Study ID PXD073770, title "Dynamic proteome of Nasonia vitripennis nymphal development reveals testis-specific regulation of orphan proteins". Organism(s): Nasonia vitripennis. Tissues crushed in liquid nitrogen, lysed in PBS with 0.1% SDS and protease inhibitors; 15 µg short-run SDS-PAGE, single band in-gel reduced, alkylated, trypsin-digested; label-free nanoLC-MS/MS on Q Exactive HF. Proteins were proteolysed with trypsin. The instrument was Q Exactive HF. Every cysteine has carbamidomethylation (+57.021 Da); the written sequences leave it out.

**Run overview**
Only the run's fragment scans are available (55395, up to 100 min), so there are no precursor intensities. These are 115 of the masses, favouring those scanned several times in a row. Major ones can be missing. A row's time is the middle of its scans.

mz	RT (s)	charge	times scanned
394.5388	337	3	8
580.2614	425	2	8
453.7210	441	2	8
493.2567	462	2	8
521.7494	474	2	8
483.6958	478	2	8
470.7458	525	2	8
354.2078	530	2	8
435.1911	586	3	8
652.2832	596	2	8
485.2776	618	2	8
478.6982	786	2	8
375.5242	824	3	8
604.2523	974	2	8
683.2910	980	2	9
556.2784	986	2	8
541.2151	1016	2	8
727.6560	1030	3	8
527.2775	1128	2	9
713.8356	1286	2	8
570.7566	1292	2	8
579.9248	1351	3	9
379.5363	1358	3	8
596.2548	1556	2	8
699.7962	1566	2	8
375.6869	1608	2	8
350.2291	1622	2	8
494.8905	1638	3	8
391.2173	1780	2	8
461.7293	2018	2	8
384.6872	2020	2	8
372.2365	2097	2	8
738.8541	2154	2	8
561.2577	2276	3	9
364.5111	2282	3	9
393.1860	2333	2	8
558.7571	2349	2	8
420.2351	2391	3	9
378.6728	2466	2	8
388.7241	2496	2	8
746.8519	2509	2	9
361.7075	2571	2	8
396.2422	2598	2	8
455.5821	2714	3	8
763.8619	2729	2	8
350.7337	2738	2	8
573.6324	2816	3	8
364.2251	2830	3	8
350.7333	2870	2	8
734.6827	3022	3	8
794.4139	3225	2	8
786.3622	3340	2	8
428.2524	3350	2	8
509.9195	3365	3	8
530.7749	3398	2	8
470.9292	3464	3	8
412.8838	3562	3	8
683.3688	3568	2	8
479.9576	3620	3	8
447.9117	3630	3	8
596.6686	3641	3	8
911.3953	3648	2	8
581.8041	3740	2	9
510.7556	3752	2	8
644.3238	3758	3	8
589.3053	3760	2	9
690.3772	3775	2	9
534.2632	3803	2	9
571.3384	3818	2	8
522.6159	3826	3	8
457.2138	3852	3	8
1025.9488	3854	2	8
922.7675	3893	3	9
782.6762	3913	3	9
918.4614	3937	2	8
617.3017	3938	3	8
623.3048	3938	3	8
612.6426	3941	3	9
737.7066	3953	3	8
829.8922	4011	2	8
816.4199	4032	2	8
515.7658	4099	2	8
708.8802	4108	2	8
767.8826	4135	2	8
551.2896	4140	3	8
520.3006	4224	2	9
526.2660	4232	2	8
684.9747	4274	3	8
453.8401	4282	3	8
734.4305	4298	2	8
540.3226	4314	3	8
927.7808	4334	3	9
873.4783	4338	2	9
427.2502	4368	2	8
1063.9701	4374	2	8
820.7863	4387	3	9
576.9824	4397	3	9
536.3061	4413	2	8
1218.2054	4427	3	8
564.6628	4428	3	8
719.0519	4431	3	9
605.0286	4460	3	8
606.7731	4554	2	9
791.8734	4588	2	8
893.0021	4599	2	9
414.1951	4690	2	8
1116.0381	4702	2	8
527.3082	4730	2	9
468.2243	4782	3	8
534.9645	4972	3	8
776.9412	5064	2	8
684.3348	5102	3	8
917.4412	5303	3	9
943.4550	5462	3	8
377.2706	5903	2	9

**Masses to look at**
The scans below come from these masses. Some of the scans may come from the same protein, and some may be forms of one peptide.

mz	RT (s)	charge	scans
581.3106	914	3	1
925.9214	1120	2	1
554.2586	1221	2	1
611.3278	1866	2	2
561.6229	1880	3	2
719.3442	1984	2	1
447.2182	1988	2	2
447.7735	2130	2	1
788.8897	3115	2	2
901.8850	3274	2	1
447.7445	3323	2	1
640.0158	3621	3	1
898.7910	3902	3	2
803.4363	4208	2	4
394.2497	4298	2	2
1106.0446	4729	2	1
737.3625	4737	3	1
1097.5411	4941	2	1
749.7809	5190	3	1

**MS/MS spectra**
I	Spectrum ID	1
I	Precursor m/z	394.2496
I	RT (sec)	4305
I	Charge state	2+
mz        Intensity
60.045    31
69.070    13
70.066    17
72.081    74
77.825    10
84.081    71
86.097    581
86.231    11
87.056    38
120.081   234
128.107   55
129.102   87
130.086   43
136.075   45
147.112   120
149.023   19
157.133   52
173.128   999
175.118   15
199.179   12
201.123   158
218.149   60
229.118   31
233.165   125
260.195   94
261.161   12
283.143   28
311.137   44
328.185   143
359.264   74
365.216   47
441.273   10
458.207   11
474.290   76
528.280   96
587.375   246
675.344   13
Assigned peaks: 60.045 a1 | 72.081 imm V | 84.081 imm K-NH3 | 86.097 imm L/I | 129.102 y1-H2O | 130.086 y1-NH3 | 147.112 y1 | 173.128 a2 | 201.123 b2 | 229.118 int LD | 260.195 y2 | 328.185 int LDV | 359.264 y3 | 441.273 int ILDV | 474.290 y4 | 587.375 y5
ID: SILDVLK
How sure: confident, 98%
From: Uncharacterized protein (A0A7M7QJ77)

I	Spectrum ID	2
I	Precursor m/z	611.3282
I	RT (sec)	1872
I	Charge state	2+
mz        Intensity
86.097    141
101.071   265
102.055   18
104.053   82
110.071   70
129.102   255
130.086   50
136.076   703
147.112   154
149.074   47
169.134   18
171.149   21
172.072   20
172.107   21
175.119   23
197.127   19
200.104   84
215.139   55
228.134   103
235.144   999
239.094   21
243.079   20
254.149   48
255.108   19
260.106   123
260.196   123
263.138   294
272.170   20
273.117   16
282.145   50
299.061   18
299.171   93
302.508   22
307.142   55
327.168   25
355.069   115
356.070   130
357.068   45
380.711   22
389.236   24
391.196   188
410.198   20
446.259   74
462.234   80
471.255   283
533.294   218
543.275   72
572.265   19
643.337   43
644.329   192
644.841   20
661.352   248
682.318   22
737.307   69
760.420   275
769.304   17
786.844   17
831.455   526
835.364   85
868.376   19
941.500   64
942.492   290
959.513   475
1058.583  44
Assigned peaks: 86.097 imm L/I | 101.071 imm Q | 102.055 imm E | 129.102 y1-H2O | 130.086 y1-NH3 | 136.076 imm Y | 147.112 y1 | 172.107 int QA-CO | 200.104 int QA | 228.134 int VQ | 235.144 a2 | 255.108 int QSG-H2O | 260.196 y2 | 263.138 b2 | 273.117 int QSG | 299.171 int VQA | 380.711 y7^2+ | 389.236 y3 | 391.196 b3 | 446.259 y4 | 462.234 b4 | 471.255 y9-H2O^2+ | 533.294 y5 | 643.337 y6-H2O | 644.329 y6-NH3 | 661.352 y6 | 760.420 y7 | 831.455 y8 | 941.500 y9-H2O | 942.492 y9-NH3 | 959.513 y9 | 1058.583 y10
ID: YVQAVQSGELK
How sure: confident, 99%
From: COP9 signalosome complex subunit 6 (100122872, A0A7M7GBS3)

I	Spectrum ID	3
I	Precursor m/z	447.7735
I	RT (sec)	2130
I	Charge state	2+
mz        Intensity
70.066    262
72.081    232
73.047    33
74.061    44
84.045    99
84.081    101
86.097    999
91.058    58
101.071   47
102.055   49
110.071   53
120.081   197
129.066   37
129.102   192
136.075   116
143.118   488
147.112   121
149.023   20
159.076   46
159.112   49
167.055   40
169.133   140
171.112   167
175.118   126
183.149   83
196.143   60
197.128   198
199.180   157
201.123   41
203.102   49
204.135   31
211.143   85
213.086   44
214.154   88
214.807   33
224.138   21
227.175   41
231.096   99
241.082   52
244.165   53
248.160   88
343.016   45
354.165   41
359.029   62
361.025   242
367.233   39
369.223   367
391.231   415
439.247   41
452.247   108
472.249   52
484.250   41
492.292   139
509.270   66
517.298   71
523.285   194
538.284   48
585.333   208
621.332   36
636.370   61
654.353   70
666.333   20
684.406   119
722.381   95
Assigned peaks: 70.066 imm P | 72.081 imm V | 84.081 imm K-NH3 | 86.097 imm L/I | 129.102 y1-H2O | 147.112 y1 | 183.149 a2 | 211.143 b2 | 244.165 y2 | 391.231 y7^2+ | 472.249 y4 | 585.333 y5 | 684.406 y6
ID: LPVLNNPK
How sure: confident, 99%
From: COP9 signalosome complex subunit 6 (100122872, A0A7M7GBS3)

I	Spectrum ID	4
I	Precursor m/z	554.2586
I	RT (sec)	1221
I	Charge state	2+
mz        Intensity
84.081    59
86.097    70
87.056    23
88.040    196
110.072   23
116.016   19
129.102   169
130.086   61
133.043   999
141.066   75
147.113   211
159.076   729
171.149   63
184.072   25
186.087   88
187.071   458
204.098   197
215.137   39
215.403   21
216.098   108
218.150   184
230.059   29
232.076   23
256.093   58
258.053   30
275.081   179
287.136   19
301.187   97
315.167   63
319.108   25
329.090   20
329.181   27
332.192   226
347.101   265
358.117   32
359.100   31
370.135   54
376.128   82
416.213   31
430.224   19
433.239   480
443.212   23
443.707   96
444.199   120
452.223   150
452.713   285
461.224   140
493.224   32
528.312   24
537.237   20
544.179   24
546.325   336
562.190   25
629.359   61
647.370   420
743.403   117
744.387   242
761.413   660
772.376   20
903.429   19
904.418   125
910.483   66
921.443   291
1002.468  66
Assigned peaks: 84.081 imm K-NH3 | 86.097 imm L/I | 87.056 imm N | 88.040 a1 | 129.102 y1-H2O | 130.086 y1-NH3 | 133.043 imm C(cam) | 147.113 y1 | 159.076 a2 | 186.087 int NA | 187.071 b2 | 215.137 int TL | 216.098 int NT | 218.150 y2 | 232.076 int AC | 275.081 int CN | 287.136 int TNA | 315.167 y3-NH3 | 319.108 a3 | 329.090 b3-H2O | 329.181 int NTL | 332.192 y3 | 347.101 b3 | 358.117 int CNT-H2O | 376.128 int CNT | 416.213 y4-NH3 | 433.239 y4 | 452.223 y8-H2O^2+ | 452.713 y8-NH3^2+ | 461.224 y8^2+ | 528.312 y5-H2O | 544.179 b5-H2O | 546.325 y5 | 562.190 b5 | 629.359 y6-H2O | 647.370 y6 | 743.403 y7-H2O | 744.387 y7-NH3 | 761.413 y7 | 903.429 y8-H2O | 904.418 y8-NH3 | 921.443 y8
ID: DACNTLTNAK
How sure: confident, 99%
From: MD-2-related lipid-recognition domain-containing protein (A0A7M7QFE0)

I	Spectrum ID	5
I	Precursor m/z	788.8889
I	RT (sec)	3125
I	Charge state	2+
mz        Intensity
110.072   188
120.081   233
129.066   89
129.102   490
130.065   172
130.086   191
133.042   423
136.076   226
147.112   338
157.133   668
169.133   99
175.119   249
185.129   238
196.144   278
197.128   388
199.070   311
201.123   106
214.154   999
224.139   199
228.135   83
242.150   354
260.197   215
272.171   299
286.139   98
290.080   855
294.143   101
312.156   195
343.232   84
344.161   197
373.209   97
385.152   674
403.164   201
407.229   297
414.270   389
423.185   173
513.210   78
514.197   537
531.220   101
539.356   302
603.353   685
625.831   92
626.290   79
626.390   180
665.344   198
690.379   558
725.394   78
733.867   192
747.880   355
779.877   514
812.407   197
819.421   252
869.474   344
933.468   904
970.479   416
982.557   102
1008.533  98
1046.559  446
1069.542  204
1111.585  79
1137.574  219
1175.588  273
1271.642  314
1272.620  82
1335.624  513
Assigned peaks: 129.102 y1-H2O | 130.086 y1-NH3 | 133.042 imm C(cam) | 147.112 y1 | 169.133 int PV-CO | 197.128 int PV | 214.154 a2 | 224.139 b2-H2O | 228.135 int IN | 242.150 b2 | 260.197 y2 | 290.080 int CE | 343.232 y3-CH4SO | 344.161 int PVM(ox) | 385.152 b3-NH3 | 403.164 int ICE | 407.229 y3 | 513.210 b4-H2O | 514.197 b4-NH3 | 531.220 b4 | 539.356 y5-CH4SO | 603.353 y5 | 626.290 b5-H2O | 690.379 y6 | 779.877 prec-H2O^2+ | 819.421 y7 | 869.474 y8-CH4SO | 933.468 y8 | 982.557 y9-CH4SO | 1046.559 y9 | 1175.588 y10 | 1335.624 y11
ID: QICEINESPVM(ox)LK
How sure: confident, 99%
From: COP9 signalosome complex subunit 6 (100122872, A0A7M7GBS3)

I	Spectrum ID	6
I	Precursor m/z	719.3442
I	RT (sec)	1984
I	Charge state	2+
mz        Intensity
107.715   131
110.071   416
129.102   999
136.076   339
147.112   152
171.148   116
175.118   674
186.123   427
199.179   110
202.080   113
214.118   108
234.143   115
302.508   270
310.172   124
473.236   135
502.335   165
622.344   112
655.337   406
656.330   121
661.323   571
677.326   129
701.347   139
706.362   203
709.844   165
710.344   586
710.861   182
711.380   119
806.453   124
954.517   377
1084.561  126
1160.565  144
Assigned peaks: no ion series assigned
ID: unassigned

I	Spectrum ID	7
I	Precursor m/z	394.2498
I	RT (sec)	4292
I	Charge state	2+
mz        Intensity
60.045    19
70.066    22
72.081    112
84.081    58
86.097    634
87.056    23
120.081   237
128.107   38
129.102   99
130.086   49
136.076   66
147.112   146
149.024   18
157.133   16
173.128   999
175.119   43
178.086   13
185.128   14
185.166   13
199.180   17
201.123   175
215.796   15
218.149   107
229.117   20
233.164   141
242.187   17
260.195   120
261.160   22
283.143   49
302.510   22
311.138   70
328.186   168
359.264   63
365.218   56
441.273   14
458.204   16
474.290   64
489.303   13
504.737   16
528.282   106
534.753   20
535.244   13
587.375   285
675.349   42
Same precursor as scan 1 and at about the same time. Recurring here: scan 1's b2, y1, y2, y3, y4 and y5.
Assigned peaks: 60.045 a1 | 72.081 imm V | 84.081 imm K-NH3 | 86.097 imm L/I | 129.102 y1-H2O | 130.086 y1-NH3 | 147.112 y1 | 173.128 a2 | 201.123 b2 | 229.117 int LD | 242.187 y2-H2O | 260.195 y2 | 328.186 int LDV | 359.264 y3 | 441.273 int ILDV | 474.290 y4 | 587.375 y5
ID: SILDVLK
How sure: confident, 98%
From: Uncharacterized protein (A0A7M7QJ77)

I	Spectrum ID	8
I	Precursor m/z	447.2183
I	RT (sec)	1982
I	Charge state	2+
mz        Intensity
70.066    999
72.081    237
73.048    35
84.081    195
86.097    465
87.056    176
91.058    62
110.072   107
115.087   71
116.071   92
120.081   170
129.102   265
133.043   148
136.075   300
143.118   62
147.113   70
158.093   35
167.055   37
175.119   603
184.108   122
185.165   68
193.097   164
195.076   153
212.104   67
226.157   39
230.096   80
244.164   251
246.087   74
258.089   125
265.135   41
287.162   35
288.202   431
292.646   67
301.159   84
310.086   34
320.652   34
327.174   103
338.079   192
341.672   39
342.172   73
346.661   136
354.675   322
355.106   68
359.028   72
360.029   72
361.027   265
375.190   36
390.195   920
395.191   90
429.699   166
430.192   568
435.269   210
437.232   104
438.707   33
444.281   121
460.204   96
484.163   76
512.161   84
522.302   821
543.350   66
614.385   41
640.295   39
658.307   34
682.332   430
Assigned peaks: 70.066 imm P | 86.097 imm L/I | 87.056 a1 | 120.081 imm F | 133.043 imm C(cam) | 158.093 y1-NH3 | 175.119 y1 | 184.108 a2 | 195.076 b2-NH3 | 212.104 b2 | 230.096 int PC-CO | 258.089 int PC | 288.202 y2 | 341.672 y5^2+ | 355.106 b3-NH3 | 390.195 y6^2+ | 435.269 y3 | 438.707 prec-NH3^2+ | 522.302 y4 | 682.332 y5
ID: NPCSFIR
How sure: confident, 99%
From: MD-2-related lipid-recognition domain-containing protein (A0A7M7QFE0)

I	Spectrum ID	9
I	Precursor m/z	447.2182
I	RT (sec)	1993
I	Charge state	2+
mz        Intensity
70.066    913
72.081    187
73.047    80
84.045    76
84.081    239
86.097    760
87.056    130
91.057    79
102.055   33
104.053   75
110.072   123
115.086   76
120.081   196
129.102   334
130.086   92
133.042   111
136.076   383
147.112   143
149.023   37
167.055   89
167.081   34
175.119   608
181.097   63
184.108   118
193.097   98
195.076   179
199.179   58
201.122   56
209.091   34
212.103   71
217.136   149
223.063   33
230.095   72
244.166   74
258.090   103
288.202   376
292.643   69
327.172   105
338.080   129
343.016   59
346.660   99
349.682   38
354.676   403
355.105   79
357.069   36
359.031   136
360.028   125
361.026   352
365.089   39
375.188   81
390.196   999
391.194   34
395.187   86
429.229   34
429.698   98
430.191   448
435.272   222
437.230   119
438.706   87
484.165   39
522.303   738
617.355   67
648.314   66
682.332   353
Same precursor as scan 8 and at about the same time. The peaks in common include scan 8's b2, y1, y2, y3, y4, y5 and y6^2+.
Assigned peaks: 70.066 imm P | 86.097 imm L/I | 87.056 a1 | 120.081 imm F | 133.042 imm C(cam) | 175.119 y1 | 184.108 a2 | 195.076 b2-NH3 | 212.103 b2 | 230.095 int PC-CO | 258.090 int PC | 288.202 y2 | 355.105 b3-NH3 | 390.196 y6^2+ | 435.272 y3 | 438.706 prec-NH3^2+ | 522.303 y4 | 682.332 y5
ID: NPCSFIR
How sure: confident, 99%
From: MD-2-related lipid-recognition domain-containing protein (A0A7M7QFE0)

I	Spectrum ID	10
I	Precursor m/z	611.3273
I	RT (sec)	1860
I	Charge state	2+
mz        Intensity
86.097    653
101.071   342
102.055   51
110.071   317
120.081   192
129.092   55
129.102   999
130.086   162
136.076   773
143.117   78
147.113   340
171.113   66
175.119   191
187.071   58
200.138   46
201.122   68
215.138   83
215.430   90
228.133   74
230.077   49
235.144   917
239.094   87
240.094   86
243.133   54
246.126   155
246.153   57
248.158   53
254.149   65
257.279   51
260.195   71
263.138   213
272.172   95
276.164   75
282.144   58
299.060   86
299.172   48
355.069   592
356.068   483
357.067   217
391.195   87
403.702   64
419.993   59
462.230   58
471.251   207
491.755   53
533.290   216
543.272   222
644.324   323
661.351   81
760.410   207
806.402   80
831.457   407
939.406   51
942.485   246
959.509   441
Same precursor as scan 2 and at about the same time. Recurring here: that scan's b4, y1, y2, y5, y6, y7, y8 and y9.
Assigned peaks: 86.097 imm L/I | 101.071 imm Q | 102.055 imm E | 129.102 y1-H2O | 130.086 y1-NH3 | 136.076 imm Y | 143.117 int AV-CO | 147.113 y1 | 171.113 int AV | 187.071 int GE | 200.138 int VQ-CO | 215.138 int EL-CO | 228.133 int VQ | 235.144 a2 | 243.133 int EL | 260.195 y2 | 263.138 b2 | 299.172 int VQA | 391.195 b3 | 462.230 b4 | 471.251 y9-H2O^2+ | 533.290 y5 | 644.324 y6-NH3 | 661.351 y6 | 760.410 y7 | 831.457 y8 | 942.485 y9-NH3 | 959.509 y9
ID: YVQAVQSGELK
How sure: confident, 99%
From: COP9 signalosome complex subunit 6 (100122872, A0A7M7GBS3)

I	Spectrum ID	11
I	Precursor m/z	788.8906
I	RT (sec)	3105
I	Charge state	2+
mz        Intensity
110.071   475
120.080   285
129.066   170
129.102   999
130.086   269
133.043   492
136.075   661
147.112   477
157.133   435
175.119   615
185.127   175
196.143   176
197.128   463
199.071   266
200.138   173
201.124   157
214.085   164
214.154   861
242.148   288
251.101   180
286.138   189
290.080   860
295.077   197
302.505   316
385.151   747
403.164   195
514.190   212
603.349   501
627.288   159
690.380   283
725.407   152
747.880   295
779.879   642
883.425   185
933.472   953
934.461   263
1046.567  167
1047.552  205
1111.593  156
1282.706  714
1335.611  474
Same precursor as scan 5 and at about the same time. Recurring here: that scan's b2, y1, y5, y6, y8 and y11.
Assigned peaks: 129.102 y1-H2O | 130.086 y1-NH3 | 133.043 imm C(cam) | 147.112 y1 | 214.154 a2 | 242.148 b2 | 385.151 b3-NH3 | 403.164 int ICE | 514.190 b4-NH3 | 603.349 y5 | 690.380 y6 | 779.879 prec-H2O^2+ | 933.472 y8 | 1111.593 y10-CH4SO | 1335.611 y11
ID: QICEINESPVM(ox)LK
How sure: confident, 99%
From: COP9 signalosome complex subunit 6 (100122872, A0A7M7GBS3)

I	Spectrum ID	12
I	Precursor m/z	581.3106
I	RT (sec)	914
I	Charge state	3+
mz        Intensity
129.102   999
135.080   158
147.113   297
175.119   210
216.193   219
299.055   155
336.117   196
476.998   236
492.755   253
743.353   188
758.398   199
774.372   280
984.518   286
Assigned peaks: 129.102 b2^2+ | 175.119 y1 | 492.755 y8^2+ | 743.353 y12^2+ | 758.398 b6 | 774.372 y6 | 984.518 y8
ID: KKEDEKPIEENLNR
How sure: fairly confident, 90%
From: Coiled-coil domain-containing protein (100118172, A0A7M7GAE6)

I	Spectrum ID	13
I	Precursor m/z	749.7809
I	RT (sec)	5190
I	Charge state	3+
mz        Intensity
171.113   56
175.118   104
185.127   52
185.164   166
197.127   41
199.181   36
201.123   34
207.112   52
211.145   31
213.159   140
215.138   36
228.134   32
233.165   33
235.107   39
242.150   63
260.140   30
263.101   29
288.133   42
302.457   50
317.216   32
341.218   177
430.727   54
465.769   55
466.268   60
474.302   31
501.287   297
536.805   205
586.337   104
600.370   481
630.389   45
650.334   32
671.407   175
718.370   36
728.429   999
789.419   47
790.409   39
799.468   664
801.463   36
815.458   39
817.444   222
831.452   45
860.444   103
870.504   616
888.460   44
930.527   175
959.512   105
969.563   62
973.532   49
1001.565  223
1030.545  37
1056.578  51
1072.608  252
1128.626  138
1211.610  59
Assigned peaks: no ion series assigned
ID: no confident match

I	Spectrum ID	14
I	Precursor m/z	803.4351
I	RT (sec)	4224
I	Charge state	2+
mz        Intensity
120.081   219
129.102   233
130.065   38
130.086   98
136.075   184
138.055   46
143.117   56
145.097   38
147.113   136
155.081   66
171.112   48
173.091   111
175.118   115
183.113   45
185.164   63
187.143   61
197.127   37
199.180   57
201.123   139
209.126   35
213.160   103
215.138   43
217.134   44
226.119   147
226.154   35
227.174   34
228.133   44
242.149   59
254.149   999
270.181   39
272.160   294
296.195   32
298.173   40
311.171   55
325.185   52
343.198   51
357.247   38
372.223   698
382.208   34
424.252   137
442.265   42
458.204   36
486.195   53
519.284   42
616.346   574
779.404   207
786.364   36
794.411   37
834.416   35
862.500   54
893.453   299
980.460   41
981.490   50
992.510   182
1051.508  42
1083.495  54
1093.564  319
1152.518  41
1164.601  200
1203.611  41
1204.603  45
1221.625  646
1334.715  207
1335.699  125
Assigned peaks: 120.081 imm F | 129.102 y1-H2O | 130.086 y1-NH3 | 136.075 imm Y | 143.117 int LG-CO | 145.097 a2 | 147.113 y1 | 155.081 b2-H2O | 171.112 int LG | 173.091 b2 | 183.113 int TV-H2O | 185.164 int VL-CO | 201.123 int TV | 213.160 int VL | 226.119 int PQ | 242.149 int LGA | 254.149 b3-H2O | 270.181 int VLG | 272.160 b3 | 343.198 int LGAT | 372.223 y3 | 424.252 b5-H2O | 442.265 b5 | 519.284 y4 | 616.346 y5 | 779.404 y6 | 893.453 y7 | 992.510 y8 | 1093.564 y9 | 1164.601 y10 | 1203.611 y11-H2O | 1204.603 y11-NH3 | 1221.625 y11 | 1334.715 y12
ID: ATVLGATVNYPFPQK
How sure: confident, 99%
From: MD-2-related lipid-recognition domain-containing protein (A0A7M7QFE0)

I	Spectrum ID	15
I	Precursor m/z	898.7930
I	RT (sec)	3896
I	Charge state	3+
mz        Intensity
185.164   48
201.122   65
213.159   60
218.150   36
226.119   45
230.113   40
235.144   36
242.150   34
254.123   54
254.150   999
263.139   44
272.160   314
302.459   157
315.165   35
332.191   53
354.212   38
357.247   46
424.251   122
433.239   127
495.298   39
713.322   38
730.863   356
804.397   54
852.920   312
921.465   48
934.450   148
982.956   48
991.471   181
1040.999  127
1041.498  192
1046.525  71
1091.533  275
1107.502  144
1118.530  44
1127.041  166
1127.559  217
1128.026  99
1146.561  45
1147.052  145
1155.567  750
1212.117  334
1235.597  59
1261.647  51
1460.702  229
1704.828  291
Compared with scan 14, this peptide measures about 1088.50 Da heavier. The peaks in common include that scan's b3. Moved by the same mass: scan 14's y1 to 1235.597 (y11 here), y3 to 1460.702 (y13 here), y5 to 1704.828 (y15 here).
Assigned peaks: 185.164 int VL-CO | 201.122 y2-NH3 | 213.159 int VL | 218.150 y2 | 226.119 int PQ | 230.113 int GAT | 242.150 int LGA | 254.150 b3-H2O | 272.160 b3 | 315.165 y3-NH3 | 332.191 y3 | 354.212 int PQK | 424.251 b5-H2O | 433.239 y4 | 495.298 b6-H2O | 730.863 y13^2+ | 804.397 y14^2+ | 852.920 y15^2+ | 934.450 y16^2+ | 982.956 y17-NH3^2+ | 991.471 y17^2+ | 1040.999 y18^2+ | 1041.498 y18^2+ M+1 | 1091.533 y19^2+ | 1107.502 y10 | 1118.530 y20-NH3^2+ | 1127.041 y20^2+ | 1146.561 y21-H2O^2+ | 1147.052 y21-NH3^2+ | 1155.567 y21^2+ | 1212.117 y22^2+ | 1235.597 y11 | 1261.647 y23^2+ | 1460.702 y13 | 1704.828 y15
ID: ATVLGATVNYPFPQKDACNTLTNAK
How sure: confident, 99%
From: MD-2-related lipid-recognition domain-containing protein (A0A7M7QFE0)

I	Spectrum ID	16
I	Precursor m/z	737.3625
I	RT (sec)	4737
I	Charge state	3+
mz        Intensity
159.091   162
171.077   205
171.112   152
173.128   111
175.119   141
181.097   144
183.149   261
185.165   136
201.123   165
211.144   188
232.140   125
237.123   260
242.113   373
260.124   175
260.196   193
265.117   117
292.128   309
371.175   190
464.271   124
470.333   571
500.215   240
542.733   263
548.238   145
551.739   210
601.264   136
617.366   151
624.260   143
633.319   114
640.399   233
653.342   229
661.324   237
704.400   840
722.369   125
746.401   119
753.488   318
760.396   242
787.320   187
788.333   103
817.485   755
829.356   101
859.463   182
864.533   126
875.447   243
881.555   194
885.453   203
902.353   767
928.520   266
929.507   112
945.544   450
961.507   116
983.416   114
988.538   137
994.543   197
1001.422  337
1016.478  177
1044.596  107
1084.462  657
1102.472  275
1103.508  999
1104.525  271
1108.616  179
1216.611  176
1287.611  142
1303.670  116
Assigned peaks: 173.128 int VT-CO | 183.149 int PL-CO | 201.123 int VT | 211.144 int PL | 237.123 int TY-CO | 260.196 y2 | 265.117 int TY | 292.128 int YQ | 371.175 b3 | 464.271 y8-H2O^2+ | 470.333 y4 | 500.215 b4 | 601.264 b5 | 617.366 y5 | 640.399 y6-CH4SO | 704.400 y6 | 753.488 y7-CH4SO | 787.320 b7 | 817.485 y7 | 902.353 b8 | 928.520 y8-NH3 | 945.544 y8 | 983.416 b9-H2O | 1001.422 b9 | 1084.462 b10-H2O | 1102.472 b10 | 1108.616 y9
ID: CPLETGEDVTYQLSM(ox)PILK
How sure: confident, 98%
From: MD-2-related lipid-recognition domain-containing protein (A0A7M7QFE0)

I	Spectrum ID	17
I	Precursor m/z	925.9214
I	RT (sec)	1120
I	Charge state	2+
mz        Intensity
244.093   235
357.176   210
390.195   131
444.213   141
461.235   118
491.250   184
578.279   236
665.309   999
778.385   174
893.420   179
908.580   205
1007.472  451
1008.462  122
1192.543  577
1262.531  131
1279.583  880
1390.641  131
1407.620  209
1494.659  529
Assigned peaks: 244.093 int DQ | 357.176 b3 | 390.195 y3 | 444.213 b4 | 491.250 y4 | 578.279 y5 | 665.309 y6 | 778.385 y7 | 893.420 y8 | 1007.472 y9 | 1192.543 y11 | 1262.531 y12-NH3 | 1279.583 y12 | 1407.620 y13 | 1494.659 y14
ID: IDQSQSGQNDISSTNEK
How sure: confident, 99%
From: Uncharacterized protein (A0A7M7QJ77)

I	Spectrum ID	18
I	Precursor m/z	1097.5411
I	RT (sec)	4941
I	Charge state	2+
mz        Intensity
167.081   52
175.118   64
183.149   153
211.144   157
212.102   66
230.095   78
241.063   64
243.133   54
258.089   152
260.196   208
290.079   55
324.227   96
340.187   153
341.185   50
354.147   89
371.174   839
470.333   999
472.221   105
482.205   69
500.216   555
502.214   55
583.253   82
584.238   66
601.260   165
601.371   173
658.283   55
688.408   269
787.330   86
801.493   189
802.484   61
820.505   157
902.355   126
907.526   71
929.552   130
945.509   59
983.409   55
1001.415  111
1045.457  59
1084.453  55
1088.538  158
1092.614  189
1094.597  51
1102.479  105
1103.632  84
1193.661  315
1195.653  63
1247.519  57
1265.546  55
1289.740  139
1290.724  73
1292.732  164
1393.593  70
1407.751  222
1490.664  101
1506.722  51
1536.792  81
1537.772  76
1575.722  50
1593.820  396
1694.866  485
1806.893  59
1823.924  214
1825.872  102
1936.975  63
Relative to scan 16, this peptide measures about 16.00 Da lighter. Recurring here: that scan's b4, b5, b7, b8, b9, b10, y2 and y4. Moved by the same mass: scan 16's y5 to 601.371, y6 to 688.408, y7 to 801.493, y8 to 929.552, y9 to 1092.614.
Assigned peaks: 183.149 int PL-CO | 211.144 int PL | 230.095 a2 | 243.133 int LE | 258.089 b2 | 260.196 y2 | 324.227 int PIL | 340.187 int PLE | 371.174 b3 | 470.333 y4 | 472.221 a4 | 482.205 b4-H2O | 500.216 b4 | 583.253 b5-H2O | 601.260 b5 | 601.371 y5 | 658.283 b6 | 688.408 y6 | 787.330 b7 | 801.493 y7 | 902.355 b8 | 929.552 y8 | 983.409 b9-H2O | 1001.415 b9 | 1084.453 b10-H2O | 1088.538 prec-H2O^2+ | 1092.614 y9 | 1102.479 b10 | 1193.661 y10 | 1247.519 b11-H2O | 1265.546 b11 | 1292.732 y11 | 1393.593 b12 | 1407.751 y12 | 1536.792 y13 | 1575.722 b14-H2O | 1593.820 y14 | 1694.866 y15 | 1806.893 y16-NH3 | 1823.924 y16 | 1936.975 y17
ID: CPLETGEDVTYQLSMPILK
How sure: confident, 99%
From: MD-2-related lipid-recognition domain-containing protein (A0A7M7QFE0)

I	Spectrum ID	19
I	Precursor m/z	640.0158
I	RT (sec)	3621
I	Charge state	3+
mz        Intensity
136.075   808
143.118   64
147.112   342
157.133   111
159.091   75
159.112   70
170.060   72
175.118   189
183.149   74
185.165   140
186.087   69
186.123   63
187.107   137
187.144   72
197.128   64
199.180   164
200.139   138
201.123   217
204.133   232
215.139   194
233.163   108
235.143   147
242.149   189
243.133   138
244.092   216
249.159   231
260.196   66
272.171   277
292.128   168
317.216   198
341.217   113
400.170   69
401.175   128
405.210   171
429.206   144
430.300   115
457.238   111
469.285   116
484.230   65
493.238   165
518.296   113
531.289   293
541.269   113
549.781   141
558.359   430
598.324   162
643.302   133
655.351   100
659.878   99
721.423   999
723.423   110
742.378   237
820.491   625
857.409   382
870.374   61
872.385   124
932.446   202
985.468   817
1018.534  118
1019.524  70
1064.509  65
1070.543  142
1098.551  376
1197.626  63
Assigned peaks: 136.075 imm Y | 147.112 y1 | 159.112 y3^2+ | 186.123 y2-H2O | 187.107 y2-NH3 | 204.133 y2 | 235.143 b4^2+ | 242.149 int QL | 244.092 int DQ | 292.128 int YGA | 317.216 y3 | 341.217 int QLV | 405.210 int YGAL | 429.206 b8^2+ | 430.300 y4 | 469.285 b4 | 484.230 b9-H2O^2+ | 493.238 b9^2+ | 541.269 b10-NH3^2+ | 549.781 b10^2+ | 558.359 y6 | 598.324 b5 | 655.351 b6 | 721.423 y7 | 742.378 b7 | 820.491 y8 | 857.409 b8 | 985.468 b9 | 1098.551 b10 | 1197.626 b11
ID: LRAQEGSDQLVYGALIGK
How sure: confident, 99%
From: COP9 signalosome complex subunit 6 (100122872, A0A7M7GBS3)

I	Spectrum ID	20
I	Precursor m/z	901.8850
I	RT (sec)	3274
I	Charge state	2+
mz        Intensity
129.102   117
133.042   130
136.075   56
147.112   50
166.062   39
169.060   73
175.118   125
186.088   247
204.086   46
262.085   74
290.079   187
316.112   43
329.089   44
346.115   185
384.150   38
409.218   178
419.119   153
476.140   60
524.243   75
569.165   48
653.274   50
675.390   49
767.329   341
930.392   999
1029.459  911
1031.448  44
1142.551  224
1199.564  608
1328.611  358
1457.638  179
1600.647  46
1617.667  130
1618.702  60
Assigned peaks: 133.042 imm C(cam) | 136.075 imm Y | 169.060 b2-NH3 | 175.118 y1 | 186.088 b2 | 262.085 int CE-CO | 290.079 int CE | 316.112 int EEG | 329.089 b3-NH3 | 346.115 b3 | 409.218 y3 | 419.119 int CEE | 476.140 int CEEG | 524.243 y4 | 767.329 y6 | 930.392 y7 | 1029.459 y8 | 1142.551 y9 | 1199.564 y10 | 1328.611 y11 | 1457.638 y12 | 1600.647 y13-NH3 | 1617.667 y13
ID: GQCEEGLVYNEDSFR
How sure: confident, 99%
From: Chitin-binding type-2 domain-containing protein (100115255, A0A7M6UDL0)

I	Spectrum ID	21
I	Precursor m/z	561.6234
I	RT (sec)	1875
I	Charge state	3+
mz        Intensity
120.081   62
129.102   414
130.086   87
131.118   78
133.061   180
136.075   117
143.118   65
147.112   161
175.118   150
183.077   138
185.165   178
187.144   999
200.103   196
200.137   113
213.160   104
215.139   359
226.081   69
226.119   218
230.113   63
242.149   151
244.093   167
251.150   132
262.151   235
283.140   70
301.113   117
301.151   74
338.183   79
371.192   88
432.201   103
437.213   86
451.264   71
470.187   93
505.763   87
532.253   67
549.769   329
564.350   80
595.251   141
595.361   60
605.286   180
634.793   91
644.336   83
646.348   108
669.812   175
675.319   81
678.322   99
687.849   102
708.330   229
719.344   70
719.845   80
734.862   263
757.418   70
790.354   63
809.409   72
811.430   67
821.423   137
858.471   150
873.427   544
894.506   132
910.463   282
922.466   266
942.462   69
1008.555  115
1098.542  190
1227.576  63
Assigned peaks: 175.118 y1 | 187.144 a2 | 215.139 b2 | 371.192 int LQE | 432.201 y3 | 437.213 y7^2+ | 549.769 y9^2+ | 605.286 y10-H2O^2+ | 669.812 y11-NH3^2+ | 675.319 y5 | 678.322 y11^2+ | 734.862 y12^2+ | 873.427 y7 | 1098.542 y9 | 1227.576 y10
ID: TLLQEPQPTKDCPR
How sure: confident, 99%
From: Chitin-binding type-2 domain-containing protein (100115255, A0A7M6UDL0)

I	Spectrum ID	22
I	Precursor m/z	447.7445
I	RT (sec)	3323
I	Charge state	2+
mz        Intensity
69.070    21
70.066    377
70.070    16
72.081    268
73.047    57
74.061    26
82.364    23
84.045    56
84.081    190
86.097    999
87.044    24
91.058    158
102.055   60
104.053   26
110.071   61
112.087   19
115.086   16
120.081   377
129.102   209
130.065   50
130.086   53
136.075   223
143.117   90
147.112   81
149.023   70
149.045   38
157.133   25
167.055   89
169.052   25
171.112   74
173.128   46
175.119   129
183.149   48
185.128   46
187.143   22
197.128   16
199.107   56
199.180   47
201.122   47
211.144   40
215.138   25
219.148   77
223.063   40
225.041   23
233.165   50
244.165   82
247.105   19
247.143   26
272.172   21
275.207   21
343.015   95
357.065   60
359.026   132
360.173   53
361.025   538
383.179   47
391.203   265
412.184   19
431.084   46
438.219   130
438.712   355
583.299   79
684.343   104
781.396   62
Assigned peaks: 70.066 imm P | 74.061 imm T | 86.097 imm L/I | 112.087 imm R-NH3 | 120.081 imm F | 175.119 y1 | 183.149 a2 | 211.144 b2 | 391.203 y6^2+ | 583.299 y4 | 684.343 y5 | 781.396 y6
ID: IPTNFFR
How sure: tentative, 40%
From: polyribonucleotide nucleotidyltransferase (A0A7M7ITL5), if the peptide is right

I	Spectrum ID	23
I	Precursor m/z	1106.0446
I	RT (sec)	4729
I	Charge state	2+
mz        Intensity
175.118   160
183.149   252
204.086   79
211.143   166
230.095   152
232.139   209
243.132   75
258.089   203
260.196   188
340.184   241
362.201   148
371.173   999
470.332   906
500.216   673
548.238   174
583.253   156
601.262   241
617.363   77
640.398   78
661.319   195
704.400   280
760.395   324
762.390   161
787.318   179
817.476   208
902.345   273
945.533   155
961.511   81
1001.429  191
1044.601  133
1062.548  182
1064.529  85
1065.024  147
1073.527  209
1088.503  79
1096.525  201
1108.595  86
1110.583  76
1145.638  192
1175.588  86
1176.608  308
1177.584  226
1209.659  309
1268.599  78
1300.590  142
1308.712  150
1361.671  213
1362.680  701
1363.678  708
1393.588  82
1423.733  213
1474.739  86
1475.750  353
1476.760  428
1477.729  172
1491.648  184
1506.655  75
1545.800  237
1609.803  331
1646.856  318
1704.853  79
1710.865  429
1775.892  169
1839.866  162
Assigned peaks: 183.149 int PL-CO | 211.143 int PL | 230.095 a2 | 243.132 int LE | 258.089 b2 | 260.196 y2 | 340.184 int PLE | 371.173 b3 | 470.332 y4 | 500.216 b4 | 583.253 b5-H2O | 601.262 b5 | 617.363 y5 | 640.398 y6-CH4SO | 704.400 y6 | 787.318 b7 | 817.476 y7 | 902.345 b8 | 945.533 y8 | 1001.429 b9 | 1044.601 y9-CH4SO | 1073.527 prec-CH4SO^2+ | 1096.525 prec-H2O^2+ | 1108.595 y9 | 1209.659 y10 | 1308.712 y11 | 1393.588 b12 | 1423.733 y12 | 1506.655 b13 | 1545.800 y14-CH4SO | 1609.803 y14 | 1646.856 y15-CH4SO | 1710.865 y15 | 1775.892 y16-CH4SO | 1839.866 y16
ID: CPLETGEDVTYQLSM(ox)PILK as its M+1 isotope
How sure: confident, 99%
From: MD-2-related lipid-recognition domain-containing protein (A0A7M7QFE0)

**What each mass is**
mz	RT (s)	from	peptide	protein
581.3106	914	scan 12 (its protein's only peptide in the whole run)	KKEDEKPIEENLNR	Coiled-coil domain-containing protein (A0A7M7GAE6) (rests on one peptide)
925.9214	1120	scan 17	IDQSQSGQNDISSTNEK	Uncharacterized protein (A0A7M7QJ77)
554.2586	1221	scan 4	DACNTLTNAK	MD-2-related lipid-recognition domain-containing protein (A0A7M7QFE0)
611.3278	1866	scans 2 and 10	YVQAVQSGELK	COP9 signalosome complex subunit 6 (A0A7M7GBS3)
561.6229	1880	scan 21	TLLQEPQPTKDCPR	Chitin-binding type-2 domain-containing protein (A0A7M6UDL0)
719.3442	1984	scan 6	unknown	-
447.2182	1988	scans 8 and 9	NPCSFIR	MD-2-related lipid-recognition domain-containing protein (A0A7M7QFE0)
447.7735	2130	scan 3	LPVLNNPK	COP9 signalosome complex subunit 6 (A0A7M7GBS3)
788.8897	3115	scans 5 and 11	QICEINESPVM(ox)LK	COP9 signalosome complex subunit 6 (A0A7M7GBS3)
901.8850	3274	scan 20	GQCEEGLVYNEDSFR	Chitin-binding type-2 domain-containing protein (A0A7M6UDL0)
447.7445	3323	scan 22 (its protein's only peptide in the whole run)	IPTNFFR (only a guess)	polyribonucleotide nucleotidyltransferase (A0A7M7ITL5), if the peptide is right (rests on one peptide)
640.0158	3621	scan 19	LRAQEGSDQLVYGALIGK	COP9 signalosome complex subunit 6 (A0A7M7GBS3)
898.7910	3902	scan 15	ATVLGATVNYPFPQKDACNTLTNAK	MD-2-related lipid-recognition domain-containing protein (A0A7M7QFE0)
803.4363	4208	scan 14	ATVLGATVNYPFPQK	MD-2-related lipid-recognition domain-containing protein (A0A7M7QFE0)
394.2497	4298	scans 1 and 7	SILDVLK	Uncharacterized protein (A0A7M7QJ77)
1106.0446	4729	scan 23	CPLETGEDVTYQLSM(ox)PILK as its M+1 isotope	MD-2-related lipid-recognition domain-containing protein (A0A7M7QFE0)
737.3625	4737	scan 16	CPLETGEDVTYQLSM(ox)PILK	MD-2-related lipid-recognition domain-containing protein (A0A7M7QFE0)
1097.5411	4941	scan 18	CPLETGEDVTYQLSMPILK	MD-2-related lipid-recognition domain-containing protein (A0A7M7QFE0)
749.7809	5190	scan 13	unknown	-

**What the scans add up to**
- Scans 1, 7 and 17: 2 peptides of Uncharacterized protein (A0A7M7QJ77). These scans cover residues 70-76 and 99-115 of its 234 residues.
- Scans 2, 3, 5, 10, 11 and 19: 4 peptides of COP9 signalosome complex subunit 6 (100122872, A0A7M7GBS3). These scans cover residues 91-108, 174-186, 275-285 and 301-308 of its 361 residues.
- Scans 4, 8, 9, 14, 15, 16, 18 and 23: 5 peptides of MD-2-related lipid-recognition domain-containing protein (A0A7M7QFE0). These scans cover residues 43-49 and 74-117 of its 150 residues.
- Scans 20 and 21: 2 peptides of Chitin-binding type-2 domain-containing protein (100115255, A0A7M6UDL0). These scans cover residues 88-101 and 206-220 of its 239 residues.